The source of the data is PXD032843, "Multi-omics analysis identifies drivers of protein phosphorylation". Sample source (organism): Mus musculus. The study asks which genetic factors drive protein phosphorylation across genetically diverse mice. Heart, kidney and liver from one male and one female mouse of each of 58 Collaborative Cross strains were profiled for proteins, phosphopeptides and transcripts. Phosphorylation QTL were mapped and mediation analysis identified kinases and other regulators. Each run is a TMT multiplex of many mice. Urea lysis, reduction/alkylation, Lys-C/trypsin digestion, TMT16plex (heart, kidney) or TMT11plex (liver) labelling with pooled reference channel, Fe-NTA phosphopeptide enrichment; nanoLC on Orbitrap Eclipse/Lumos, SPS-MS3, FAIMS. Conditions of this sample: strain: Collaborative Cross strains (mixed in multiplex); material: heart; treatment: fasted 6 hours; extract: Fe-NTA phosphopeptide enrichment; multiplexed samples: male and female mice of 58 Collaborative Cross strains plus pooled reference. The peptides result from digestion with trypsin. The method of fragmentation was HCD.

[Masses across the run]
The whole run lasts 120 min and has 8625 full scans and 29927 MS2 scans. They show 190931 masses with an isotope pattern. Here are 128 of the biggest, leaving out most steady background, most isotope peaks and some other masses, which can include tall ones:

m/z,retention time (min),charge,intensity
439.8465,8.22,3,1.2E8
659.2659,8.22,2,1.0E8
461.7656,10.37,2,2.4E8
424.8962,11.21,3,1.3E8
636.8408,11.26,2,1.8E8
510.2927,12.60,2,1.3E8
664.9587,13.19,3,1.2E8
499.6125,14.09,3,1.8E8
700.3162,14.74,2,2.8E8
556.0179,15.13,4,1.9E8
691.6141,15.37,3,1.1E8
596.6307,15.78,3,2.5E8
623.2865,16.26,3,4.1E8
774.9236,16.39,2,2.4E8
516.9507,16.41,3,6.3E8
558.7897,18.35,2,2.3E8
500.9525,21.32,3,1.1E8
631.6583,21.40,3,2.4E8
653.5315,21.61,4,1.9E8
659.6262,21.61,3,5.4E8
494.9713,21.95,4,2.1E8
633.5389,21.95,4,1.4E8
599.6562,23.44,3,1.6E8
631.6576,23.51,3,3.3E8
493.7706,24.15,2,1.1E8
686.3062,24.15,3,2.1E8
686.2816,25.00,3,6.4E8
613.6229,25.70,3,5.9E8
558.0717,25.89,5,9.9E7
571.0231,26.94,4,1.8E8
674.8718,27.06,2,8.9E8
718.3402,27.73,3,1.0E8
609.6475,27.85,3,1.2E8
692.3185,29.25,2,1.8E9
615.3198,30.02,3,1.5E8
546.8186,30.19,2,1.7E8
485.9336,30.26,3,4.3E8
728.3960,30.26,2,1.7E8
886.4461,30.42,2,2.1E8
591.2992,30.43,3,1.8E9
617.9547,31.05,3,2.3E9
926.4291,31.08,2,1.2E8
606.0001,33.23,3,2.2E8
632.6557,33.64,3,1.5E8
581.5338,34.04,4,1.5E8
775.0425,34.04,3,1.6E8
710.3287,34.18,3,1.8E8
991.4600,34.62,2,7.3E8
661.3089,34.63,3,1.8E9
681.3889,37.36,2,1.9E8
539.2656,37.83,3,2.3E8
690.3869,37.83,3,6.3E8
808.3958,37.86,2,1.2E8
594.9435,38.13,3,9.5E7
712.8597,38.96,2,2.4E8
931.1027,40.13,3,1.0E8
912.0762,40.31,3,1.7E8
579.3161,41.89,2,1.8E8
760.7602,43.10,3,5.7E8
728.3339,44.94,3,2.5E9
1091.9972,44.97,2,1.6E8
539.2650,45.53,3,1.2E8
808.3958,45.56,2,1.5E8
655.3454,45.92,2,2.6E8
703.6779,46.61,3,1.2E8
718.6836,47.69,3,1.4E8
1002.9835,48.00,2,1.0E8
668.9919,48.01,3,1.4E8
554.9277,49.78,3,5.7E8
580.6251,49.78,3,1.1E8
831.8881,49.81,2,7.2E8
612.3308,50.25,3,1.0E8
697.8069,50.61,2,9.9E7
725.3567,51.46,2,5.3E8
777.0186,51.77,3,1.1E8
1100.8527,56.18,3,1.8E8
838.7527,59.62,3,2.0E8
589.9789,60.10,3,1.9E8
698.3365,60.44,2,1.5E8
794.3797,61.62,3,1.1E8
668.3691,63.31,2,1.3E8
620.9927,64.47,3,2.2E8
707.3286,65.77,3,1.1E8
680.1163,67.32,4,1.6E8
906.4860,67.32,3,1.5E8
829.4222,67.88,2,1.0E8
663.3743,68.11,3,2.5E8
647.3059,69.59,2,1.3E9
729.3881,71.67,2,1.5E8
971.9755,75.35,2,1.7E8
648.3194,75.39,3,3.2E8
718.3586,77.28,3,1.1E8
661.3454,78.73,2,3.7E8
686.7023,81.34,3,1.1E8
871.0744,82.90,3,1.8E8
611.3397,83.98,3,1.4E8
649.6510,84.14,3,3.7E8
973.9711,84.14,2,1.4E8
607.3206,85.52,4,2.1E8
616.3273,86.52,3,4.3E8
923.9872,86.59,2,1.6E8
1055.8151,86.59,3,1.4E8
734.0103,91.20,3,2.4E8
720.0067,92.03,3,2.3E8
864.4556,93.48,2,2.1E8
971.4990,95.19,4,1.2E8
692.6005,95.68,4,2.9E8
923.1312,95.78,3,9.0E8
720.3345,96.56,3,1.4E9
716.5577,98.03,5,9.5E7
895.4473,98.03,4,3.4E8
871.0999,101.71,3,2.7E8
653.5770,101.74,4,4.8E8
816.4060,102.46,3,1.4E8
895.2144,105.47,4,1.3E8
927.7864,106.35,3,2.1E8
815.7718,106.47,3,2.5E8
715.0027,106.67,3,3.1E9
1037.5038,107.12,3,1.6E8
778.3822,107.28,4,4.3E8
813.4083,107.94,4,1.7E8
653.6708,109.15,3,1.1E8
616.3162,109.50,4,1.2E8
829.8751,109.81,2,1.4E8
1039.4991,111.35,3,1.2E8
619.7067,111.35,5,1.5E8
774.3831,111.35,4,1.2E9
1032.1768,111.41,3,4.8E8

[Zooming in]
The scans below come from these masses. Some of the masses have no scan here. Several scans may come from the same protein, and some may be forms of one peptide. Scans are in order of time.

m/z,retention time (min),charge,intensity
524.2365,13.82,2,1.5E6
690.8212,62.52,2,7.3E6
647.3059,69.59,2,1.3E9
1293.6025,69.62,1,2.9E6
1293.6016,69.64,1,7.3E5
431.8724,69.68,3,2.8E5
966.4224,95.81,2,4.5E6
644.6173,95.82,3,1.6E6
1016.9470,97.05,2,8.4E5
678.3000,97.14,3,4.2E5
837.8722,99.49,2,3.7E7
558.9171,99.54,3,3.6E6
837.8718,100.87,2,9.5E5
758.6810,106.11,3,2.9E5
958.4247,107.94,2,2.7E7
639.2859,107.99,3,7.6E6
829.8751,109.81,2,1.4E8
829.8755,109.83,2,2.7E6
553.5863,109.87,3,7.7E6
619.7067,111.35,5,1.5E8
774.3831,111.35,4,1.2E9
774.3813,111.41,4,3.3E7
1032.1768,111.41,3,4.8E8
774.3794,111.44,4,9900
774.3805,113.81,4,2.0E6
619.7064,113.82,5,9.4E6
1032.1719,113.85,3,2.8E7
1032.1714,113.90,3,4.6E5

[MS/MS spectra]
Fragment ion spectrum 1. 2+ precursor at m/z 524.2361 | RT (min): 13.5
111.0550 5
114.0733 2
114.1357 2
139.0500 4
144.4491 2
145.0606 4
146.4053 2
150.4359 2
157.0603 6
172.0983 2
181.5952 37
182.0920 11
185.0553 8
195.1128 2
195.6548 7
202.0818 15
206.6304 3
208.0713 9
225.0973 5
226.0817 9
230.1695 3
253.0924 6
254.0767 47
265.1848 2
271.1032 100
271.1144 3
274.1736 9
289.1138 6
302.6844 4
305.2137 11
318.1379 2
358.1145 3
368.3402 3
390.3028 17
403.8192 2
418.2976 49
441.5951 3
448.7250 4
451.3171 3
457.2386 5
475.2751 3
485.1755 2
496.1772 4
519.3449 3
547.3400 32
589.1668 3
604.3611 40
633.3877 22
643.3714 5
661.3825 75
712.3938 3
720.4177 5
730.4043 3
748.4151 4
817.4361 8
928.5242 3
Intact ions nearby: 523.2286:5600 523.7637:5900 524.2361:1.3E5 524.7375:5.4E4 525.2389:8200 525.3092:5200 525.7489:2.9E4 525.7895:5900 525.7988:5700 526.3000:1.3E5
Potential peptides:
1. [TMTpro]-IEGGSS[Phospho]N	98%
From: Myosin regulatory light chain 2, ventricular/cardiac muscle isoform (Myl2, P51667) (or a close relative)
Marked peaks:
418.30 b1 +[TMTpro]-I
547.34 b2 +E
604.36 b3 +G
661.38 b4 +G
748.42 b5 +S
202.08 y2-H3PO4
289.11 y3-H3PO4
643.37 b4-H2O
730.40 b5-H2O
817.44 b6-H3PO4
390.30 a1
519.34 a2
633.39 a4
720.42 a5
145.06 internal GS
305.21 intact tag

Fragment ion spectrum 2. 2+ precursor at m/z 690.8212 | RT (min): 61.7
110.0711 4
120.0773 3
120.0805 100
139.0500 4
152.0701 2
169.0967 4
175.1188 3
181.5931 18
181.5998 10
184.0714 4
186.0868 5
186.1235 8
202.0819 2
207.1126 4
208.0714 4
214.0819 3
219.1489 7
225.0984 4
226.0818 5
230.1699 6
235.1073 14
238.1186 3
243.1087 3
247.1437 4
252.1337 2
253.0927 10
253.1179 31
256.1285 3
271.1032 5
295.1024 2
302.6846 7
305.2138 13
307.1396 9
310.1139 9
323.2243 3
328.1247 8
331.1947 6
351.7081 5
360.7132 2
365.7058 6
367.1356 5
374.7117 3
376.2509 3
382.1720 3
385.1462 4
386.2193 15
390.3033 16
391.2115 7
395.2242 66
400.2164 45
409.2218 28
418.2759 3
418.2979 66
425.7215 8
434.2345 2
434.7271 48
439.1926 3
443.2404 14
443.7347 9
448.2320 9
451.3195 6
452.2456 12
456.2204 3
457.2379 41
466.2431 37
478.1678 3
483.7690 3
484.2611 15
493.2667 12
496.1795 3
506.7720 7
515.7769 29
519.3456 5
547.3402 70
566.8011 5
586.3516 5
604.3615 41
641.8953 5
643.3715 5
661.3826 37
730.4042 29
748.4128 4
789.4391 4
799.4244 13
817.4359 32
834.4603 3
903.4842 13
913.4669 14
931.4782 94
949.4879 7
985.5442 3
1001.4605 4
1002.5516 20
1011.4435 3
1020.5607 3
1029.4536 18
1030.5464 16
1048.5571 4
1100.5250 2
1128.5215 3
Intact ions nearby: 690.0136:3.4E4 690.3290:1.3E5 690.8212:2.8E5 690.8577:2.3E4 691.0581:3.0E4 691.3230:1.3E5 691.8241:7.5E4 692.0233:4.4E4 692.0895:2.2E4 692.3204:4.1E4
Compared with scan 1, the neutral mass is about 333.17 Da heavier. Recurring here: that scan's b1, b2, b3, b4 and b5.
Potential peptides:
1. [TMTpro]-IEGGSS[Phospho]NVFS	85%
2. [TMTpro]-IEGGS[Phospho]SNVFS	15%
Localization is not certain.
From: Myosin regulatory light chain 2, ventricular/cardiac muscle isoform (Myl2, P51667)
Marked peaks for the first candidate:
253.12 y2 +FS
418.30 b1 +[TMTpro]-I
547.34 b2 +E
604.36 b3 +G
661.38 b4 +G
748.41 b5 +S
1029.45 b7 +S[Phospho]N
1128.52 b8 +V
235.11 y2-H2O
586.35 b3-H2O
643.37 b4-H2O
730.40 b5-H2O
817.44 b6-H3PO4
931.48 b7-H3PO4
1011.44 b7-H2O
1030.55 b8-H3PO4
390.30 a1
519.35 a2
1001.46 a7
1100.53 a8
184.07 internal GGS-H2O
202.08 internal GGS
219.15 internal VF-CO
247.14 internal VF
120.08 Imm-F
305.21 intact tag

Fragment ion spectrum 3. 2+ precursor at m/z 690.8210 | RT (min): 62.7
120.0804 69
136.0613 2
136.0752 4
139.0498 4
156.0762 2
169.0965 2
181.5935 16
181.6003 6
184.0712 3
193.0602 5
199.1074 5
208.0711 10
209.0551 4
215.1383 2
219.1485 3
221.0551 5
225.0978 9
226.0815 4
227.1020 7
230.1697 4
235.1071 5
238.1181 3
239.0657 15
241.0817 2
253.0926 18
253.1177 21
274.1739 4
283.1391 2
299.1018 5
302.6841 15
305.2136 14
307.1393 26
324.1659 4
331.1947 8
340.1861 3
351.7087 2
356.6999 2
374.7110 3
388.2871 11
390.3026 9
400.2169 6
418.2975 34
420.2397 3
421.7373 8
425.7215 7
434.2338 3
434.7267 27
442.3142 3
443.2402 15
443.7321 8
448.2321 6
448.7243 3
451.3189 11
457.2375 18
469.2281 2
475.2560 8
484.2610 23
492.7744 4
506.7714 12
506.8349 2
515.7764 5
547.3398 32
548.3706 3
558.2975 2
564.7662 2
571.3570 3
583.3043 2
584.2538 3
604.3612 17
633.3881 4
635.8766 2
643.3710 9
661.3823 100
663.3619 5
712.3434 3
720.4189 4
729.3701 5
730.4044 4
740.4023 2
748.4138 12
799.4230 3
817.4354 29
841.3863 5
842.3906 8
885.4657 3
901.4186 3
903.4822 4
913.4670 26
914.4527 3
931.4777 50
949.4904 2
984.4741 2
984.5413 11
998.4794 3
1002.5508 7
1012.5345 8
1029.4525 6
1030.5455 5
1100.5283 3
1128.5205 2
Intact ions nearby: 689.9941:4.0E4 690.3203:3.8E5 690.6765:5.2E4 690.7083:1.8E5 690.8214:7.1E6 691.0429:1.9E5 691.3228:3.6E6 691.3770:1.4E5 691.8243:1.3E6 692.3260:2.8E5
The same precursor as scan 2. Shared peaks include that scan's b1, b2, b3, b4, b5, b7, b8 and y2.
Potential peptides:
1. [TMTpro]-IEGGSS[Phospho]NVFS	99%
From: Myosin regulatory light chain 2, ventricular/cardiac muscle isoform (Myl2, P51667)
Marked peaks:
253.12 y2 +FS
418.30 b1 +[TMTpro]-I
547.34 b2 +E
604.36 b3 +G
661.38 b4 +G
748.41 b5 +S
1029.45 b7 +S[Phospho]N
1128.52 b8 +V
235.11 y2-H2O
643.37 b4-H2O
730.40 b5-H2O
817.44 b6-H3PO4
931.48 b7-H3PO4
1030.55 b8-H3PO4
390.30 a1
633.39 a4
720.42 a5
1100.53 a8
120.08 Imm-F
305.21 intact tag

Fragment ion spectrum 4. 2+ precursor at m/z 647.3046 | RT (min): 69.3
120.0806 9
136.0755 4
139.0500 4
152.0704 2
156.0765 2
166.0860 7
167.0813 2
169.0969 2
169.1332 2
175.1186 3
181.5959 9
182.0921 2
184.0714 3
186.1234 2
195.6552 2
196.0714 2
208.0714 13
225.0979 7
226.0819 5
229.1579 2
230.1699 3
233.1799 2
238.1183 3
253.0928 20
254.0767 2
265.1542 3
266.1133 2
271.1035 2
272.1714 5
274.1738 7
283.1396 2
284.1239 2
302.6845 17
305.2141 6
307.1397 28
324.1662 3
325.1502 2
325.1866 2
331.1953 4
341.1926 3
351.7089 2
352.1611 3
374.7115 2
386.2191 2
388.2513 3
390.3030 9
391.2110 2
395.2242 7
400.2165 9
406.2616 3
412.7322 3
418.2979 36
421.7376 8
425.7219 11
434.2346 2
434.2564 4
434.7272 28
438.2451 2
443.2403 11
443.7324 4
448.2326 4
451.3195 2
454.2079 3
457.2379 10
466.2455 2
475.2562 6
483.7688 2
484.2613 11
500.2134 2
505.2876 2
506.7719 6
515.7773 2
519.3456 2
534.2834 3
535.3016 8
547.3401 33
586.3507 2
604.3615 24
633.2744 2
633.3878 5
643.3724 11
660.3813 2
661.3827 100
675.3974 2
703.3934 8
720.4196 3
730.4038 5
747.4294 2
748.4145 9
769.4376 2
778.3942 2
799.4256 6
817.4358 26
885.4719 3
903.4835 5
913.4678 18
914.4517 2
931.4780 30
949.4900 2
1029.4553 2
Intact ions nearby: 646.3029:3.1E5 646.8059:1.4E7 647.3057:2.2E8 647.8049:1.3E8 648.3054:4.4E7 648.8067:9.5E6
Relative to scan 3, the neutral mass is about 87.03 Da lighter. Recurring here: scan 3's b1, b2, b3, b4, b5 and b7. Moved by the same mass: that scan's y2 to 166.09 (y1 here).
Potential peptides:
1. [TMTpro]-IEGGSS[Phospho]NVF	98%
From: Myosin regulatory light chain 2, ventricular/cardiac muscle isoform (Myl2, P51667)
Marked peaks:
166.09 y1 +F
265.15 y2 +V
418.30 b1 +[TMTpro]-I
547.34 b2 +E
604.36 b3 +G
661.38 b4 +G
748.41 b5 +S
1029.46 b7 +S[Phospho]N
586.35 b3-H2O
643.37 b4-H2O
730.40 b5-H2O
817.44 b6-H3PO4
931.48 b7-H3PO4
390.30 a1
519.35 a2
633.39 a4
720.42 a5
120.08 Imm-F
305.21 intact tag

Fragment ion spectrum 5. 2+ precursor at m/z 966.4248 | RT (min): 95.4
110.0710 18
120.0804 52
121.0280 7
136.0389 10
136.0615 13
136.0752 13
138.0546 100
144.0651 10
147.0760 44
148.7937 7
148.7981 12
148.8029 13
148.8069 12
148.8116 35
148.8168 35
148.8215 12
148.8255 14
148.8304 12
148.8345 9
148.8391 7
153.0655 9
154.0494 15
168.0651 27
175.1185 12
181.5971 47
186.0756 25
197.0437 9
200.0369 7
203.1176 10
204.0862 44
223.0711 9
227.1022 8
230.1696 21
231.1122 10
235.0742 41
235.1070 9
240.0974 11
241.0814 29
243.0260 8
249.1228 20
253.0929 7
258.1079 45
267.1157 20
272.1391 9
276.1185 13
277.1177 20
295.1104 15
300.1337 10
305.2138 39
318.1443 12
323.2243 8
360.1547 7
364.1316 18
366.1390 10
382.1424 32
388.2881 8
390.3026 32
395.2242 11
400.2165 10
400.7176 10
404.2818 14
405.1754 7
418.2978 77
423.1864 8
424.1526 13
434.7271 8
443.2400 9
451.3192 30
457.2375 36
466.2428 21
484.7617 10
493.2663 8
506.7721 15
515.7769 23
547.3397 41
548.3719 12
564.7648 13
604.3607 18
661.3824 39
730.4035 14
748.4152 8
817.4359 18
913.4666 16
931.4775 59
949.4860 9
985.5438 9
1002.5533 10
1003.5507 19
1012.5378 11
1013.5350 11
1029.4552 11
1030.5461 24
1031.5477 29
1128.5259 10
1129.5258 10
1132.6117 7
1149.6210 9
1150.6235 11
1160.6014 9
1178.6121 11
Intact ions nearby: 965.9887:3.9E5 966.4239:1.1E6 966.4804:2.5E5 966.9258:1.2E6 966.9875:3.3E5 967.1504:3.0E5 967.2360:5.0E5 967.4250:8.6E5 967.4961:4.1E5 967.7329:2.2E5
Relative to scan 2, the neutral mass is about 551.21 Da heavier. Shared peaks include that scan's b1, b2, b3, b4, b5, b7 and b8.
Potential peptides:
1. [TMTpro]-IEGGSS[Phospho]NVFSM[Oxidation]FEQ	90%
2. [TMTpro]-IEGGS[Phospho]SNVFSM[Oxidation]FEQ	5%
Localization is not certain.
From: Myosin regulatory light chain 2, ventricular/cardiac muscle isoform (Myl2, P51667)
Marked peaks for the first candidate:
147.08 y1 +Q
276.12 y2 +E
423.19 y3 +F
418.30 b1 +[TMTpro]-I
547.34 b2 +E
604.36 b3 +G
661.38 b4 +G
748.42 b5 +S
1029.46 b7 +S[Phospho]N
1128.53 b8 +V
258.11 y2-H2O
405.18 y3-H2O
730.40 b5-H2O
817.44 b6-H3PO4
931.48 b7-H3PO4
1030.55 b8-H3PO4
390.30 a1
364.13 internal FSM[Oxidation]-H2O
382.14 internal FSM[Oxidation]
424.15 internal M[Oxidation]FE
120.08 Imm-F
305.21 intact tag
1031.55 b8-H3PO4 isotope
1129.53 b8 isotope

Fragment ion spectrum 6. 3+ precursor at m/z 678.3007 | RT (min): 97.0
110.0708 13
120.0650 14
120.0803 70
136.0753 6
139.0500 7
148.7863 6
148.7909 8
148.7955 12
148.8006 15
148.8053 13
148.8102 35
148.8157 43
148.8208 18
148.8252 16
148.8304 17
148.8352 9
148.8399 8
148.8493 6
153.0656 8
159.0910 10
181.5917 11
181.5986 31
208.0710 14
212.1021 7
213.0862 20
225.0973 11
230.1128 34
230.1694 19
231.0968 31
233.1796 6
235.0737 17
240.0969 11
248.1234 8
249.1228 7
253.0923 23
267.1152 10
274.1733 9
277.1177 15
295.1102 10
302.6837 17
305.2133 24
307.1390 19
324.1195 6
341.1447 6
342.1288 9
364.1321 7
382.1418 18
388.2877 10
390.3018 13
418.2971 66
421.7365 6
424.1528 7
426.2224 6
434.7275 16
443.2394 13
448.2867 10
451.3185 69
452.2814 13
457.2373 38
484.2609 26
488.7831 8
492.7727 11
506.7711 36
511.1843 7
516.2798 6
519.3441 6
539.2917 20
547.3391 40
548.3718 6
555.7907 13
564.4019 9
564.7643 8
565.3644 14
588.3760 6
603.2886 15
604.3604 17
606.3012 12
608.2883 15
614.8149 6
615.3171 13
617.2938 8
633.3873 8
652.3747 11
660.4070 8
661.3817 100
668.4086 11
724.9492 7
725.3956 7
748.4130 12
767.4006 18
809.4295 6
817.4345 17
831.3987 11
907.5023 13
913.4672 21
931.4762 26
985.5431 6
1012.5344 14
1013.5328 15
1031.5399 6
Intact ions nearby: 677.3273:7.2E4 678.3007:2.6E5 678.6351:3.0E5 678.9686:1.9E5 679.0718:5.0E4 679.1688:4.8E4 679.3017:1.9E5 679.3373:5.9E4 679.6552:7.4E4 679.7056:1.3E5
Compared with scan 5, this peptide measures about 101.05 Da heavier. Recurring here: scan 5's b1, b2, b3, b4 and b5. Moved by the same mass: that scan's y1 to 248.12 (y2 here).
Potential peptides:
1. [TMTpro]-IEGGSS[Phospho]NVFSM[Oxidation]FEQT	90%
2. [TMTpro]-IEGGSSNVFS[Phospho]M[Oxidation]FEQT	5%
Localization is not certain.
From: Myosin regulatory light chain 2, ventricular/cardiac muscle isoform (Myl2, P51667)
Marked peaks for the first candidate:
120.07 y1 +T
248.12 y2 +Q
418.30 b1 +[TMTpro]-I
547.34 b2 +E
604.36 b3 +G
661.38 b4 +G
748.41 b5 +S
230.11 y2-H2O
231.10 y2-NH3
817.43 b6-H3PO4
931.48 b7-H3PO4
390.30 a1
519.34 a2
633.39 a4
364.13 internal FSM[Oxidation]-H2O
382.14 internal FSM[Oxidation]
424.15 internal M[Oxidation]FE
511.18 internal SM[Oxidation]FE
120.08 Imm-F
305.21 intact tag

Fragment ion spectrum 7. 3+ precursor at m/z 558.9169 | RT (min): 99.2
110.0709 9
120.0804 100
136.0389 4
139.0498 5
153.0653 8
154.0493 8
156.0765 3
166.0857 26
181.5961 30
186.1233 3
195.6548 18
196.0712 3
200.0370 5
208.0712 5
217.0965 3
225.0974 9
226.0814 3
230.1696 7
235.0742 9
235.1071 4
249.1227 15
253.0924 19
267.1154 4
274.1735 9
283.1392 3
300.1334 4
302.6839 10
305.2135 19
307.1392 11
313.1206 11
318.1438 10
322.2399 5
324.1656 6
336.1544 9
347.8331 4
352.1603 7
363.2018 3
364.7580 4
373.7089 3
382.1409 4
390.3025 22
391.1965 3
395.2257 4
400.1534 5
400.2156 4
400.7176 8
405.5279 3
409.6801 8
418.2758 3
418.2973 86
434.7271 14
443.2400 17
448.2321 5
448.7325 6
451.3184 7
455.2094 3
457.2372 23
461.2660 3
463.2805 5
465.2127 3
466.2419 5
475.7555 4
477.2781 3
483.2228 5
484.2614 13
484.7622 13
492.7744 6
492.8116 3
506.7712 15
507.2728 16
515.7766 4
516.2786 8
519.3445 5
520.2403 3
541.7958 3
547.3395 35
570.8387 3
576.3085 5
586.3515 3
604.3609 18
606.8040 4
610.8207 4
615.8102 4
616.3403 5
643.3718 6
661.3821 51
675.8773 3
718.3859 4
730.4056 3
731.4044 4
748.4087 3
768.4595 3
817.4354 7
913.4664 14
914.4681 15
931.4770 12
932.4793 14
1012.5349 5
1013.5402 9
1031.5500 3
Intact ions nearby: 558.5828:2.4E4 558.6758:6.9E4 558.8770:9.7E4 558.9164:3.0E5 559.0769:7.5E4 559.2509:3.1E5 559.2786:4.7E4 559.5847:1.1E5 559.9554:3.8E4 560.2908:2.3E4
Compared with scan 5, the neutral mass is about 257.11 Da lighter. Shared peaks include scan 5's b1, b2, b3, b4 and b5. Moved by the same mass: scan 5's y3 to 166.09 (y1 here).
Potential peptides:
1. [TMTpro]-IEGGSS[Phospho]NVFSM[Oxidation]F	90%
2. [TMTpro]-IEGGS[Phospho]SNVFSM[Oxidation]F	5%
Localization is not certain.
From: Myosin regulatory light chain 2, ventricular/cardiac muscle isoform (Myl2, P51667)
Marked peaks for the first candidate:
166.09 y1 +F
313.12 y2 +M[Oxidation]
400.15 y3 +S
418.30 b1 +[TMTpro]-I
547.34 b2 +E
604.36 b3 +G
661.38 b4 +G
748.41 b5 +S
249.12 y2-CH4SO
336.15 y3-CH4SO
382.14 y3-H2O
483.22 y4-CH4SO
586.35 b3-H2O
643.37 b4-H2O
730.41 b5-H2O
817.44 b6-H3PO4
931.48 b7-H3PO4
390.30 a1
519.34 a2
120.08 Imm-F
305.21 intact tag
932.48 b7-H3PO4 isotope

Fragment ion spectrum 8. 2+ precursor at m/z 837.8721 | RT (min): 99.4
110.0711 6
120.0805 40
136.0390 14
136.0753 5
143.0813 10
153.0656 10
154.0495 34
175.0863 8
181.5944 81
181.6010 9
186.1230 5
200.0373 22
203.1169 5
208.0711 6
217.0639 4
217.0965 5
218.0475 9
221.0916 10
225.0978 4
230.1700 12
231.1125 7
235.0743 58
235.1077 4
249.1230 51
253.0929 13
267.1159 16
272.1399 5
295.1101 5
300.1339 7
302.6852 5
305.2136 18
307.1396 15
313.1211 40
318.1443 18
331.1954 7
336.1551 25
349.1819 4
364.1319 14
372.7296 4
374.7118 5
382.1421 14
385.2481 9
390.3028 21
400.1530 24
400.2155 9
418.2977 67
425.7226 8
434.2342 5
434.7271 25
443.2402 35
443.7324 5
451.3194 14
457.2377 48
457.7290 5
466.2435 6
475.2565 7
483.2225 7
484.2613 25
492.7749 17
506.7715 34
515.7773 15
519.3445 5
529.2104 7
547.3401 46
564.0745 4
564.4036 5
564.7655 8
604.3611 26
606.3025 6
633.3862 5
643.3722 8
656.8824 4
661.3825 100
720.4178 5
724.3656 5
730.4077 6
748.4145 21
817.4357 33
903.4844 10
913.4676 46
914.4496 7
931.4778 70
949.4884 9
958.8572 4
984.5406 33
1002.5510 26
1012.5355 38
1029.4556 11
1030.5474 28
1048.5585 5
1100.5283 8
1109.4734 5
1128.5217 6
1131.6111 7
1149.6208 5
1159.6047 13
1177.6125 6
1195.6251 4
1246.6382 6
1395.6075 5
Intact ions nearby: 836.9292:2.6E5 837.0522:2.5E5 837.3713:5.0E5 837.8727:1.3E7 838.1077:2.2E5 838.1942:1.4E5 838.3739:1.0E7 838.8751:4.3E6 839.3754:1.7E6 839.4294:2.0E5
The same neutral mass as scan 7, at another charge and at about the same time. Recurring here: scan 7's b1, b2, b3, b4, b5, y2 and y3.
Potential peptides:
1. [TMTpro]-IEGGSS[Phospho]NVFSM[Oxidation]F	98%
From: Myosin regulatory light chain 2, ventricular/cardiac muscle isoform (Myl2, P51667)
Marked peaks:
313.12 y2 +M[Oxidation]F
400.15 y3 +S
418.30 b1 +[TMTpro]-I
547.34 b2 +E
604.36 b3 +G
661.38 b4 +G
748.41 b5 +S
1029.46 b7 +S[Phospho]N
1128.52 b8 +V
249.12 y2-CH4SO
295.11 y2-H2O
336.16 y3-CH4SO
382.14 y3-H2O
483.22 y4-CH4SO
529.21 y4-H2O
643.37 b4-H2O
730.41 b5-H2O
817.44 b6-H3PO4
931.48 b7-H3PO4
1030.55 b8-H3PO4
1177.61 b9-H3PO4
390.30 a1
519.34 a2
633.39 a4
720.42 a5
1100.53 a8
120.08 Imm-F
305.21 intact tag

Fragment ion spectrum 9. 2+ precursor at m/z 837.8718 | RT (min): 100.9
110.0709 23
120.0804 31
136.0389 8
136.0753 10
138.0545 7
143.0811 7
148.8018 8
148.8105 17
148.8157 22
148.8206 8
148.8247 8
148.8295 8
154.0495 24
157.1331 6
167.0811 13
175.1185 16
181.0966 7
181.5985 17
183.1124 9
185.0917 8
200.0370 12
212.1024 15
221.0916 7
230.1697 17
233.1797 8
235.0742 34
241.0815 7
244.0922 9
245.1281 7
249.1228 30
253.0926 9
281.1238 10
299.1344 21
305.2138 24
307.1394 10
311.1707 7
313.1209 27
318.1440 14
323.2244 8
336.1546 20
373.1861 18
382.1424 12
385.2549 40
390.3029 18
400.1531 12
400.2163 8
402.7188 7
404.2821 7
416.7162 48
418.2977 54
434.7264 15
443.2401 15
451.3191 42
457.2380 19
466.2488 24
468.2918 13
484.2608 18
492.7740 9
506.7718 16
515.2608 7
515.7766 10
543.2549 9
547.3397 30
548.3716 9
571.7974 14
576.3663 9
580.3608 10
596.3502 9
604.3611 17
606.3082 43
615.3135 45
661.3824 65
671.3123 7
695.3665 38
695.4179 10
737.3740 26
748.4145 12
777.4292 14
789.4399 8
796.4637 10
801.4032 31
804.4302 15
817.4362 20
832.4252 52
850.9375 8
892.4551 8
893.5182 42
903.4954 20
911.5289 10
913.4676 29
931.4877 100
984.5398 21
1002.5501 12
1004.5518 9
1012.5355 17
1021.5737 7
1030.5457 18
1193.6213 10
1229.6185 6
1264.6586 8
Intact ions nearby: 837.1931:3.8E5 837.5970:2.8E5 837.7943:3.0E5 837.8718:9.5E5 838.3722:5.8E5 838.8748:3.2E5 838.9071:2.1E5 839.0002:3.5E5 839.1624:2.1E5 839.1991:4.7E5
Same neutral mass as scan 7, at another charge, but 2 min later. Shared peaks include that scan's b1, b2, b3, b4, b5, y2 and y3.
Potential peptides:
1. [TMTpro]-IEGGSS[Phospho]NVFSM[Oxidation]F	98%
From: Myosin regulatory light chain 2, ventricular/cardiac muscle isoform (Myl2, P51667)
Marked peaks:
313.12 y2 +M[Oxidation]F
400.15 y3 +S
418.30 b1 +[TMTpro]-I
547.34 b2 +E
604.36 b3 +G
661.38 b4 +G
748.41 b5 +S
249.12 y2-CH4SO
336.15 y3-CH4SO
382.14 y3-H2O
817.44 b6-H3PO4
1030.55 b8-H3PO4
390.30 a1
576.37 a3
244.09 internal EGG
120.08 Imm-F
305.21 intact tag

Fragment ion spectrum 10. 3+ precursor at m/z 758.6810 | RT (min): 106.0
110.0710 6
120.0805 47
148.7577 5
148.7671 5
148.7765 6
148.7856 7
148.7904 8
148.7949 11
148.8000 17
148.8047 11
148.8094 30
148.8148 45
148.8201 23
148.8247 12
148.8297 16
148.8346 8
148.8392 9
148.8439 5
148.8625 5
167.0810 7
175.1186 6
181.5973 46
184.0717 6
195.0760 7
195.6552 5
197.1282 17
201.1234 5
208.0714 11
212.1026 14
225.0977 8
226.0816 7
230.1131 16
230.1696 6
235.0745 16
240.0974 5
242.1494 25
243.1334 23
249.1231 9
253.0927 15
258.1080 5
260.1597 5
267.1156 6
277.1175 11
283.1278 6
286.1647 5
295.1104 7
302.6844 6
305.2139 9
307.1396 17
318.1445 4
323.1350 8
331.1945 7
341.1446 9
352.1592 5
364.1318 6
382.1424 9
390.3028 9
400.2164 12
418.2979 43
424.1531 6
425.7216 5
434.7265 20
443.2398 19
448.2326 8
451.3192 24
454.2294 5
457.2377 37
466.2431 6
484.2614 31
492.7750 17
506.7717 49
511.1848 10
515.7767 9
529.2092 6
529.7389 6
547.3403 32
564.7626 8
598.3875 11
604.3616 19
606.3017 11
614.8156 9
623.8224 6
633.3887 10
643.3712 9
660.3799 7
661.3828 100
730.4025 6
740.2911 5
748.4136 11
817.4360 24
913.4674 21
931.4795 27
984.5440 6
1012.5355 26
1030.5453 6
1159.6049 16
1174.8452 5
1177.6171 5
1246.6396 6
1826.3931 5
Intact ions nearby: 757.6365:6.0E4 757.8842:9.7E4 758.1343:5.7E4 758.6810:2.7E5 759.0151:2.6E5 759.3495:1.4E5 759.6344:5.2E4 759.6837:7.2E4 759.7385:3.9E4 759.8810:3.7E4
Compared with scan 6, the neutral mass is about 241.14 Da heavier. The peaks in common include that scan's b1, b2, b3, b4 and b5.
Potential peptides:
1. [TMTpro]-IEGGSS[Phospho]NVFSM[Oxidation]FEQTQI	95%
From: Myosin regulatory light chain 2, ventricular/cardiac muscle isoform (Myl2, P51667)
Marked peaks:
260.16 y2 +QI
418.30 b1 +[TMTpro]-I
547.34 b2 +E
604.36 b3 +G
661.38 b4 +G
748.41 b5 +S
242.15 y2-H2O
243.13 y2-NH3
643.37 b4-H2O
730.40 b5-H2O
817.44 b6-H3PO4
931.48 b7-H3PO4
1030.55 b8-H3PO4
1177.62 b9-H3PO4
390.30 a1
633.39 a4
364.13 internal FSM[Oxidation]-H2O
382.14 internal FSM[Oxidation]
424.15 internal M[Oxidation]FE
511.18 internal SM[Oxidation]FE
529.21 internal FSM[Oxidation]F
120.08 Imm-F
305.21 intact tag

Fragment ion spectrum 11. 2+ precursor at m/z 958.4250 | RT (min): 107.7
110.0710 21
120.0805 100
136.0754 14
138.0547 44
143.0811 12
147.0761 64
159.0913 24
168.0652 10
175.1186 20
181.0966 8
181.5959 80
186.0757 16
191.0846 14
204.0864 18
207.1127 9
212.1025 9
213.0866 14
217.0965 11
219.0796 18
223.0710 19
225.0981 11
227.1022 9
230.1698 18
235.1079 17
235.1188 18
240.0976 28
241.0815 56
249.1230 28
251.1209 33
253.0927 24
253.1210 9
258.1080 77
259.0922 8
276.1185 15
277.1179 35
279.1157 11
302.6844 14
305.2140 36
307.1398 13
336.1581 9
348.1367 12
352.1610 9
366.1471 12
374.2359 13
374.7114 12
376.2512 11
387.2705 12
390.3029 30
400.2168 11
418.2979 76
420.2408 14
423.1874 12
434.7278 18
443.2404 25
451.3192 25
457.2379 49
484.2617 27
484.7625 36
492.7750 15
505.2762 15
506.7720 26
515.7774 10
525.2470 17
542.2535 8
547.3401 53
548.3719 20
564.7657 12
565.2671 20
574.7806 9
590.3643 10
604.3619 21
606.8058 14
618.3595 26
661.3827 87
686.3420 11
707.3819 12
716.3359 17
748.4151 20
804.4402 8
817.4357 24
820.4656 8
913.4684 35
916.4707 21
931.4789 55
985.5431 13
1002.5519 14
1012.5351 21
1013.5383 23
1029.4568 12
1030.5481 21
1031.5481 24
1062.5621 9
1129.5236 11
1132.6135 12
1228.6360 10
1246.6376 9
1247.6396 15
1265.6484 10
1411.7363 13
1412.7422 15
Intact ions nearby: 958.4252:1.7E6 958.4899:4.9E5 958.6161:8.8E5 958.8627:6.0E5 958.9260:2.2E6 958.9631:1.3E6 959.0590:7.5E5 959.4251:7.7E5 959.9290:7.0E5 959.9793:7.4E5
Against scan 5, the neutral mass is about 16.00 Da lighter. The peaks in common include that scan's b2, b3, b4, b5, b7, y1, y2 and y3.
Potential peptides:
1. [TMTpro]-IEGGSS[Phospho]NVFSMFEQ	98%
From: Myosin regulatory light chain 2, ventricular/cardiac muscle isoform (Myl2, P51667)
Marked peaks:
147.08 y1 +Q
276.12 y2 +E
423.19 y3 +F
418.30 b1 +[TMTpro]-I
547.34 b2 +E
604.36 b3 +G
661.38 b4 +G
748.42 b5 +S
1029.46 b7 +S[Phospho]N
258.11 y2-H2O
259.09 y2-NH3
817.44 b6-H3PO4
931.48 b7-H3PO4
1030.55 b8-H3PO4
390.30 a1
348.14 internal FSM-H2O
366.15 internal FSM
120.08 Imm-F
305.21 intact tag
1031.55 b8-H3PO4 isotope

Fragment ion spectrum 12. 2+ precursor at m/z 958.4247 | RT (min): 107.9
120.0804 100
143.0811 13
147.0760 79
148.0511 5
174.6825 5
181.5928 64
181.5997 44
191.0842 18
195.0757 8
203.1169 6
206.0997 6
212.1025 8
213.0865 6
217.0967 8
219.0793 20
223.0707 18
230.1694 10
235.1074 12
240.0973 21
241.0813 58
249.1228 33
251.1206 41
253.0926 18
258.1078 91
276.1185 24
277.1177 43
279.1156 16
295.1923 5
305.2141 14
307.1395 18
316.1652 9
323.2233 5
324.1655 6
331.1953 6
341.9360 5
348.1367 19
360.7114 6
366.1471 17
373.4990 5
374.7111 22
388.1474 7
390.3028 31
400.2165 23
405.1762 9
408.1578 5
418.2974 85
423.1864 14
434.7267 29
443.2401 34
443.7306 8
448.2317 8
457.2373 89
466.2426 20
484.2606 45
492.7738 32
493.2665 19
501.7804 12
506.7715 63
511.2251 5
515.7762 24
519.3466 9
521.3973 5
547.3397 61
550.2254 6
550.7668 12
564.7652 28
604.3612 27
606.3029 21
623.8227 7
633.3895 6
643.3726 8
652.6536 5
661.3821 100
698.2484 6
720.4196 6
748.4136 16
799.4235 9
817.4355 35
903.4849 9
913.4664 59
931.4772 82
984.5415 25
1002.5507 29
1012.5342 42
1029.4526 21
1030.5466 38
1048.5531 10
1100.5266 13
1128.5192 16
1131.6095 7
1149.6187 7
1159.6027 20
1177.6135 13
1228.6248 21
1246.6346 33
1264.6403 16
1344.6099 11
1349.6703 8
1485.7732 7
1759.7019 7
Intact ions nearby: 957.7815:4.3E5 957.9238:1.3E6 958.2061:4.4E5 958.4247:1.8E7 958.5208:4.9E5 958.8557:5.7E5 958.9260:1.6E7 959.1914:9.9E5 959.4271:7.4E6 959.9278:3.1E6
The same precursor as scan 11 and at about the same time. Recurring here: scan 11's b2, b3, b4, b5, b7, y1, y2 and y3.
Potential peptides:
1. [TMTpro]-IEGGSS[Phospho]NVFSMFEQ	98%
From: Myosin regulatory light chain 2, ventricular/cardiac muscle isoform (Myl2, P51667)
Marked peaks:
147.08 y1 +Q
276.12 y2 +E
423.19 y3 +F
418.30 b1 +[TMTpro]-I
547.34 b2 +E
604.36 b3 +G
661.38 b4 +G
748.41 b5 +S
1029.45 b7 +S[Phospho]N
1128.52 b8 +V
258.11 y2-H2O
405.18 y3-H2O
643.37 b4-H2O
817.44 b6-H3PO4
931.48 b7-H3PO4
1030.55 b8-H3PO4
1177.61 b9-H3PO4
1264.64 b10-H3PO4
1344.61 b10-H2O
390.30 a1
519.35 a2
633.39 a4
720.42 a5
1100.53 a8
348.14 internal FSM-H2O
366.15 internal FSM
408.16 internal MFE
120.08 Imm-F
305.21 intact tag

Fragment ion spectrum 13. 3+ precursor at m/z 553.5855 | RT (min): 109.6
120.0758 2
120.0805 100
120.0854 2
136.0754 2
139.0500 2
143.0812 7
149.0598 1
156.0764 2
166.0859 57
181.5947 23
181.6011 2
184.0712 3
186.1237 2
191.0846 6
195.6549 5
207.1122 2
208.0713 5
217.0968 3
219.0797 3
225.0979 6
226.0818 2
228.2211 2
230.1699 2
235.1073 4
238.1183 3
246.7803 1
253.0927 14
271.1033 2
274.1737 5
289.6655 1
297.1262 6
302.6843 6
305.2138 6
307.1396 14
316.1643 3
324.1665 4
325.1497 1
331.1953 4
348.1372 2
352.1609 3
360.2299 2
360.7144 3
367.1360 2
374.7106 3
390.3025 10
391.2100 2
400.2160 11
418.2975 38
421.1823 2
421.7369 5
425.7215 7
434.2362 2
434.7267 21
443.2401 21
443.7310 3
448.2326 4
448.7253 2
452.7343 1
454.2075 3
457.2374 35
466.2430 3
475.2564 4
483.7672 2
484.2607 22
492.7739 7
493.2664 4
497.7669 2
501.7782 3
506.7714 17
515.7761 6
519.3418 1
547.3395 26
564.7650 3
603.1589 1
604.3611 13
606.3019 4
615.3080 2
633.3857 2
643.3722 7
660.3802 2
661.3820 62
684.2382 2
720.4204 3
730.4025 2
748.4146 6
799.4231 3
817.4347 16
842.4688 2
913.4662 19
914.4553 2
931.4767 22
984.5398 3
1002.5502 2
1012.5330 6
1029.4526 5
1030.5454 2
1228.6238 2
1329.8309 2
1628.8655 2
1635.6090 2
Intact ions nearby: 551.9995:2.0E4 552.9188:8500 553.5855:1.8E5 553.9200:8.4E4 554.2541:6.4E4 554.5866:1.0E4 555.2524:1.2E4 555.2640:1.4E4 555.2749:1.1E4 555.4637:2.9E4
Against scan 7, the neutral mass is about 15.99 Da lighter. Recurring here: scan 7's b1, b2, b3, b4, b5 and y1. Shifted by that mass: scan 7's y2 to 297.13.
Potential peptides:
1. [TMTpro]-IEGGSS[Phospho]NVFSMF	99%
From: Myosin regulatory light chain 2, ventricular/cardiac muscle isoform (Myl2, P51667)
Marked peaks:
166.09 y1 +F
297.13 y2 +M
418.30 b1 +[TMTpro]-I
547.34 b2 +E
604.36 b3 +G
661.38 b4 +G
748.41 b5 +S
1029.45 b7 +S[Phospho]N
643.37 b4-H2O
730.40 b5-H2O
817.43 b6-H3PO4
931.48 b7-H3PO4
1030.55 b8-H3PO4
390.30 a1
519.34 a2
633.39 a4
720.42 a5
191.08 internal SM-CO
207.11 internal FS-CO
217.10 internal FS-H2O
219.08 internal SM
235.11 internal FS
120.08 Imm-F
305.21 intact tag

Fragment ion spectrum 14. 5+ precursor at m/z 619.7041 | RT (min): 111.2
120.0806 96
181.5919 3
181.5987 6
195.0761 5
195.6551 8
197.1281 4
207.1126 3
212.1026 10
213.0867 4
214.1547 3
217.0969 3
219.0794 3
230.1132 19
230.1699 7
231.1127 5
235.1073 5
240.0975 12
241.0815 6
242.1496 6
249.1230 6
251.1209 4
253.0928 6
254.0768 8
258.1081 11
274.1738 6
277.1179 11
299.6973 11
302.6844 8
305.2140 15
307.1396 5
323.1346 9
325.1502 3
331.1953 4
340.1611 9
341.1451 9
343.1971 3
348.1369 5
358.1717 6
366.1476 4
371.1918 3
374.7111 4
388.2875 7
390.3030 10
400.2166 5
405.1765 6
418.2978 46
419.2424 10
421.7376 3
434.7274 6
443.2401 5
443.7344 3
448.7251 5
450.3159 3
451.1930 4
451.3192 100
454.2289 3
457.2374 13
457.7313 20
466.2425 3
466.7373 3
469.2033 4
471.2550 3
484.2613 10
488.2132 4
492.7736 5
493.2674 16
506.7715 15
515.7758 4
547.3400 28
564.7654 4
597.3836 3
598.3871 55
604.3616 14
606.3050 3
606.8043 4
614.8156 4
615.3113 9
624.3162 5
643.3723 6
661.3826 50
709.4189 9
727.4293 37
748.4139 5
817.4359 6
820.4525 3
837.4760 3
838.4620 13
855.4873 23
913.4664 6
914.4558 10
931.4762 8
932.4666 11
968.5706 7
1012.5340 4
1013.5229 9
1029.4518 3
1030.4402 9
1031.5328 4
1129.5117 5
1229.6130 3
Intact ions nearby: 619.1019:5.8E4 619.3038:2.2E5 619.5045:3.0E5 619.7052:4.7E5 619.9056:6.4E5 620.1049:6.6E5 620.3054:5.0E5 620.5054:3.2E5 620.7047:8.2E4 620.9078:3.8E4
Relative to scan 11, this peptide measures about 1178.65 Da heavier. The peaks in common include that scan's b1, b2, b3, b4, b5 and b7.
Potential peptides:
1. [TMTpro]-IEGGSS[Phospho]NVFSMFEQTQIQEFK[TMTpro]	98%
From: Myosin regulatory light chain 2, ventricular/cardiac muscle isoform (Myl2, P51667)
Marked peaks:
451.32 y1 +K[TMTpro]
598.39 y2 +F
299.70 y2++
727.43 y3 +E
855.49 y4 +Q
968.57 y5 +I
418.30 b1 +[TMTpro]-I
547.34 b2 +E
604.36 b3 +G
661.38 b4 +G
748.41 b5 +S
1029.45 b7 +S[Phospho]N
709.42 y3-H2O
837.48 y4-H2O
838.46 y4-NH3
419.24 y4-H2O++
643.37 b4-H2O
817.44 b6-H3PO4
931.48 b7-H3PO4
390.30 a1
207.11 internal FS-CO
212.10 internal QT-H2O
214.15 internal QI-CO
217.10 internal FS-H2O
219.08 internal SM
230.11 internal QT
235.11 internal FS
240.10 internal EQ-H2O
242.15 internal QI
249.12 internal FE-CO
258.11 internal EQ
277.12 internal FE
340.16 internal QTQ-H2O
343.20 internal TQI
348.14 internal FSM-H2O
358.17 internal QTQ
366.15 internal FSM
371.19 internal IQE
405.18 internal FEQ
471.26 internal QTQI
120.08 Imm-F
305.21 intact tag

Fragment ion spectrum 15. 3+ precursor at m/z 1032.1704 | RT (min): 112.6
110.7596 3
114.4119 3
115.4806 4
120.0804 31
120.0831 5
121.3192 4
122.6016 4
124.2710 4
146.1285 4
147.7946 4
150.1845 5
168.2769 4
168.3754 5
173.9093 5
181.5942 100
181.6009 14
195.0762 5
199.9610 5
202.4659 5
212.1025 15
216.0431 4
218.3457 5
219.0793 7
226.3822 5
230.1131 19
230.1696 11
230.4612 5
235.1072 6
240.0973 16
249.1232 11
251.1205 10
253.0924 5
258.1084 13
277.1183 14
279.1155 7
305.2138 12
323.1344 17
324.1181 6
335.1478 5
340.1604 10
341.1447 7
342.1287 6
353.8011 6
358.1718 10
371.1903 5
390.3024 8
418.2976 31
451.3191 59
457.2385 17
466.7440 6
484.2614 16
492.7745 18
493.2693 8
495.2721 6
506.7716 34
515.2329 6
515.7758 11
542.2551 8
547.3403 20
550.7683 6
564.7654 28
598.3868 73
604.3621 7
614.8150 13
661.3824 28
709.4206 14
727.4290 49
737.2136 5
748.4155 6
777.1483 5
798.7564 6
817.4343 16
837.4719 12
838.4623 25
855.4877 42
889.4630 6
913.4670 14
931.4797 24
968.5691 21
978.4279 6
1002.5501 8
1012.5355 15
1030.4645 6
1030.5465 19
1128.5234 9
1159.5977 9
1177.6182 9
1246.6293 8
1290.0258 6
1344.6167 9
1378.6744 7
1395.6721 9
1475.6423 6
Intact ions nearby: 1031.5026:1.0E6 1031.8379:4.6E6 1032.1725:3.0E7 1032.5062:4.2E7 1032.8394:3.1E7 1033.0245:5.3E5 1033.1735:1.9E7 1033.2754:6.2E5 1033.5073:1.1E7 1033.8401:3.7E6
Same neutral mass as scan 14, at another charge. The peaks in common include that scan's b3, b4, b5, y1, y2, y3, y4 and y5.
Potential peptides:
1. [TMTpro]-IEGGSS[Phospho]NVFSMFEQTQIQEFK[TMTpro]	95%
From: Myosin regulatory light chain 2, ventricular/cardiac muscle isoform (Myl2, P51667)
Marked peaks:
451.32 y1 +K[TMTpro]
598.39 y2 +F
727.43 y3 +E
855.49 y4 +Q
968.57 y5 +I
418.30 b1 +[TMTpro]-I
547.34 b2 +E
604.36 b3 +G
661.38 b4 +G
748.42 b5 +S
1128.52 b8 +S[Phospho]NV
709.42 y3-H2O
837.47 y4-H2O
838.46 y4-NH3
817.43 b6-H3PO4
931.48 b7-H3PO4
1030.55 b8-H3PO4
1177.62 b9-H3PO4
1344.62 b10-H2O
1475.64 b11-H2O
390.30 a1
212.10 internal QT-H2O
219.08 internal SM
230.11 internal QT
235.11 internal FS
240.10 internal EQ-H2O
249.12 internal FE-CO
251.12 internal MF-CO
258.11 internal EQ
277.12 internal FE
279.12 internal MF
340.16 internal QTQ-H2O
358.17 internal QTQ
371.19 internal IQE
120.08 Imm-F
305.21 intact tag

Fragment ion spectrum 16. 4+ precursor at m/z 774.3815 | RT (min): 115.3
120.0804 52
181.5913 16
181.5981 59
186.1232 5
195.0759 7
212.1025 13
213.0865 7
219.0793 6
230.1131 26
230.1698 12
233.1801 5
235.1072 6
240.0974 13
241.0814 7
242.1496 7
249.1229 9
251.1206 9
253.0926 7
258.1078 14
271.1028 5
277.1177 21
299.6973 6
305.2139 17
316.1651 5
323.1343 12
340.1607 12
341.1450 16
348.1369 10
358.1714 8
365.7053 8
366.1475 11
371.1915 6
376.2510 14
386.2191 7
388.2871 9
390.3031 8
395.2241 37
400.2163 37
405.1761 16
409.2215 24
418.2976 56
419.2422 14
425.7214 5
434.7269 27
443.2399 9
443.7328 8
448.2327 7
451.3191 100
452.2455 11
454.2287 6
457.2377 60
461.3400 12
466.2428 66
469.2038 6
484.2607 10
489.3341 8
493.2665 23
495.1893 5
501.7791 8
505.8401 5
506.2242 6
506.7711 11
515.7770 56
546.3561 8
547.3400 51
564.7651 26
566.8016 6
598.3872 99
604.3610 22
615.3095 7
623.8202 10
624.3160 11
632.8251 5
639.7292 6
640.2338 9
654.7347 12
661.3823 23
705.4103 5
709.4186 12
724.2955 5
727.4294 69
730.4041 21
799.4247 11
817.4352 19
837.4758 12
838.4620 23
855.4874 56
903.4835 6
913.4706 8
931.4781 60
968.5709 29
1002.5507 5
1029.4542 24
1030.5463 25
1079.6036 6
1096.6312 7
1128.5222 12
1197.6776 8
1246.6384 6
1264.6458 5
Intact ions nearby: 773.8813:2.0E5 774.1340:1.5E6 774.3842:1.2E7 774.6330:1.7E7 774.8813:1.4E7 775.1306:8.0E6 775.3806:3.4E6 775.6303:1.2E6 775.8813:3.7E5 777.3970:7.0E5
Same neutral mass as scan 15, at another charge, but 3 min later. A modification may sit on another residue here, which would move the fragments between the two sites. The peaks in common include scan 15's b3, b4, b8, y1, y2, y3, y4 and y5.
Potential peptides:
1. [TMTpro]-IEGGS[Phospho]SNVFSMFEQTQIQEFK[TMTpro]	95%
From: Myosin regulatory light chain 2, ventricular/cardiac muscle isoform (Myl2, P51667)
Marked peaks:
451.32 y1 +K[TMTpro]
598.39 y2 +F
299.70 y2++
727.43 y3 +E
855.49 y4 +Q
968.57 y5 +I
1096.63 y6 +Q
1197.68 y7 +T
418.30 b1 +[TMTpro]-I
547.34 b2 +E
604.36 b3 +G
661.38 b4 +G
1029.45 b7 +S[Phospho]SN
1128.52 b8 +V
709.42 y3-H2O
837.48 y4-H2O
838.46 y4-NH3
419.24 y4-H2O++
1079.60 y6-NH3
730.40 b5-H3PO4
817.44 b6-H3PO4
931.48 b7-H3PO4
1030.55 b8-H3PO4
1264.65 b10-H3PO4
390.30 a1
212.10 internal QT-H2O
219.08 internal SM
230.11 internal QT
235.11 internal FS
240.10 internal EQ-H2O
242.15 internal QI
249.12 internal FE-CO
258.11 internal EQ
277.12 internal FE
340.16 internal QTQ-H2O
348.14 internal FSM-H2O
358.17 internal QTQ
366.15 internal FSM
371.19 internal IQE
405.18 internal FEQ
495.19 internal SMFE
506.22 internal FEQT
120.08 Imm-F
305.21 intact tag

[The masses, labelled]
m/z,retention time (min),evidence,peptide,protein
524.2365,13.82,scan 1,[TMTpro]-IEGGSS[Phospho]N,Myl2 (or a close relative)
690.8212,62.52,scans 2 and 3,[TMTpro]-IEGGSS[Phospho]NVFS,Myl2
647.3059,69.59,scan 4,[TMTpro]-IEGGSS[Phospho]NVF,Myl2
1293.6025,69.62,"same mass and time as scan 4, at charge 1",[TMTpro]-IEGGSS[Phospho]NVF,Myl2
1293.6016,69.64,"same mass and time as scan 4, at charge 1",[TMTpro]-IEGGSS[Phospho]NVF,Myl2
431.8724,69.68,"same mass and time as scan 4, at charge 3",[TMTpro]-IEGGSS[Phospho]NVF,Myl2
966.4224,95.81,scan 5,[TMTpro]-IEGGSS[Phospho]NVFSM[Oxidation]FEQ (site uncertain),Myl2
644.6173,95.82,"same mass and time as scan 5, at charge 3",[TMTpro]-IEGGSS[Phospho]NVFSM[Oxidation]FEQ (site uncertain),Myl2
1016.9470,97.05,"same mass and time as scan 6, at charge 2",[TMTpro]-IEGGSS[Phospho]NVFSM[Oxidation]FEQT (site uncertain),Myl2
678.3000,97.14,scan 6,[TMTpro]-IEGGSS[Phospho]NVFSM[Oxidation]FEQT (site uncertain),Myl2
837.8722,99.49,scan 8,[TMTpro]-IEGGSS[Phospho]NVFSM[Oxidation]F,Myl2
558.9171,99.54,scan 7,[TMTpro]-IEGGSS[Phospho]NVFSM[Oxidation]F (site uncertain),Myl2
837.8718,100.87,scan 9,[TMTpro]-IEGGSS[Phospho]NVFSM[Oxidation]F,Myl2
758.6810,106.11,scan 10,[TMTpro]-IEGGSS[Phospho]NVFSM[Oxidation]FEQTQI,Myl2
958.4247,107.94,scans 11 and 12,[TMTpro]-IEGGSS[Phospho]NVFSMFEQ,Myl2
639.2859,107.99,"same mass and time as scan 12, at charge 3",[TMTpro]-IEGGSS[Phospho]NVFSMFEQ,Myl2
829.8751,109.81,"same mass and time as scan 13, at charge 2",[TMTpro]-IEGGSS[Phospho]NVFSMF,Myl2
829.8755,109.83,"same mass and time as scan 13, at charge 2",[TMTpro]-IEGGSS[Phospho]NVFSMF,Myl2
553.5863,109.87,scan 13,[TMTpro]-IEGGSS[Phospho]NVFSMF,Myl2
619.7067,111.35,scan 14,[TMTpro]-IEGGSS[Phospho]NVFSMFEQTQIQEFK[TMTpro],Myl2
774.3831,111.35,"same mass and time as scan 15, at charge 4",[TMTpro]-IEGGSS[Phospho]NVFSMFEQTQIQEFK[TMTpro],Myl2
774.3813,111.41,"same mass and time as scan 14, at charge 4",[TMTpro]-IEGGSS[Phospho]NVFSMFEQTQIQEFK[TMTpro],Myl2
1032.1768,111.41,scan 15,[TMTpro]-IEGGSS[Phospho]NVFSMFEQTQIQEFK[TMTpro],Myl2
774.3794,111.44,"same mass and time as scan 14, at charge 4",[TMTpro]-IEGGSS[Phospho]NVFSMFEQTQIQEFK[TMTpro],Myl2
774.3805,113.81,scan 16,[TMTpro]-IEGGS[Phospho]SNVFSMFEQTQIQEFK[TMTpro],Myl2
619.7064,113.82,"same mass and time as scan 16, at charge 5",[TMTpro]-IEGGS[Phospho]SNVFSMFEQTQIQEFK[TMTpro],Myl2
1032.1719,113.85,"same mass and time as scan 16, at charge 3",[TMTpro]-IEGGS[Phospho]SNVFSMFEQTQIQEFK[TMTpro],Myl2
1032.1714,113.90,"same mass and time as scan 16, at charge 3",[TMTpro]-IEGGS[Phospho]SNVFSMFEQTQIQEFK[TMTpro],Myl2

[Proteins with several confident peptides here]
- Scans 1, 2, 3, 4, 5, 6, 7, 8, 9, 10, 11, 12, 13, 14, 15 and 16: 8 peptides of Myosin regulatory light chain 2, ventricular/cardiac muscle isoform (Myl2, P51667). These scans cover residues 10-30 of its 166 residues. 1 of the peptides could also come from a close relative.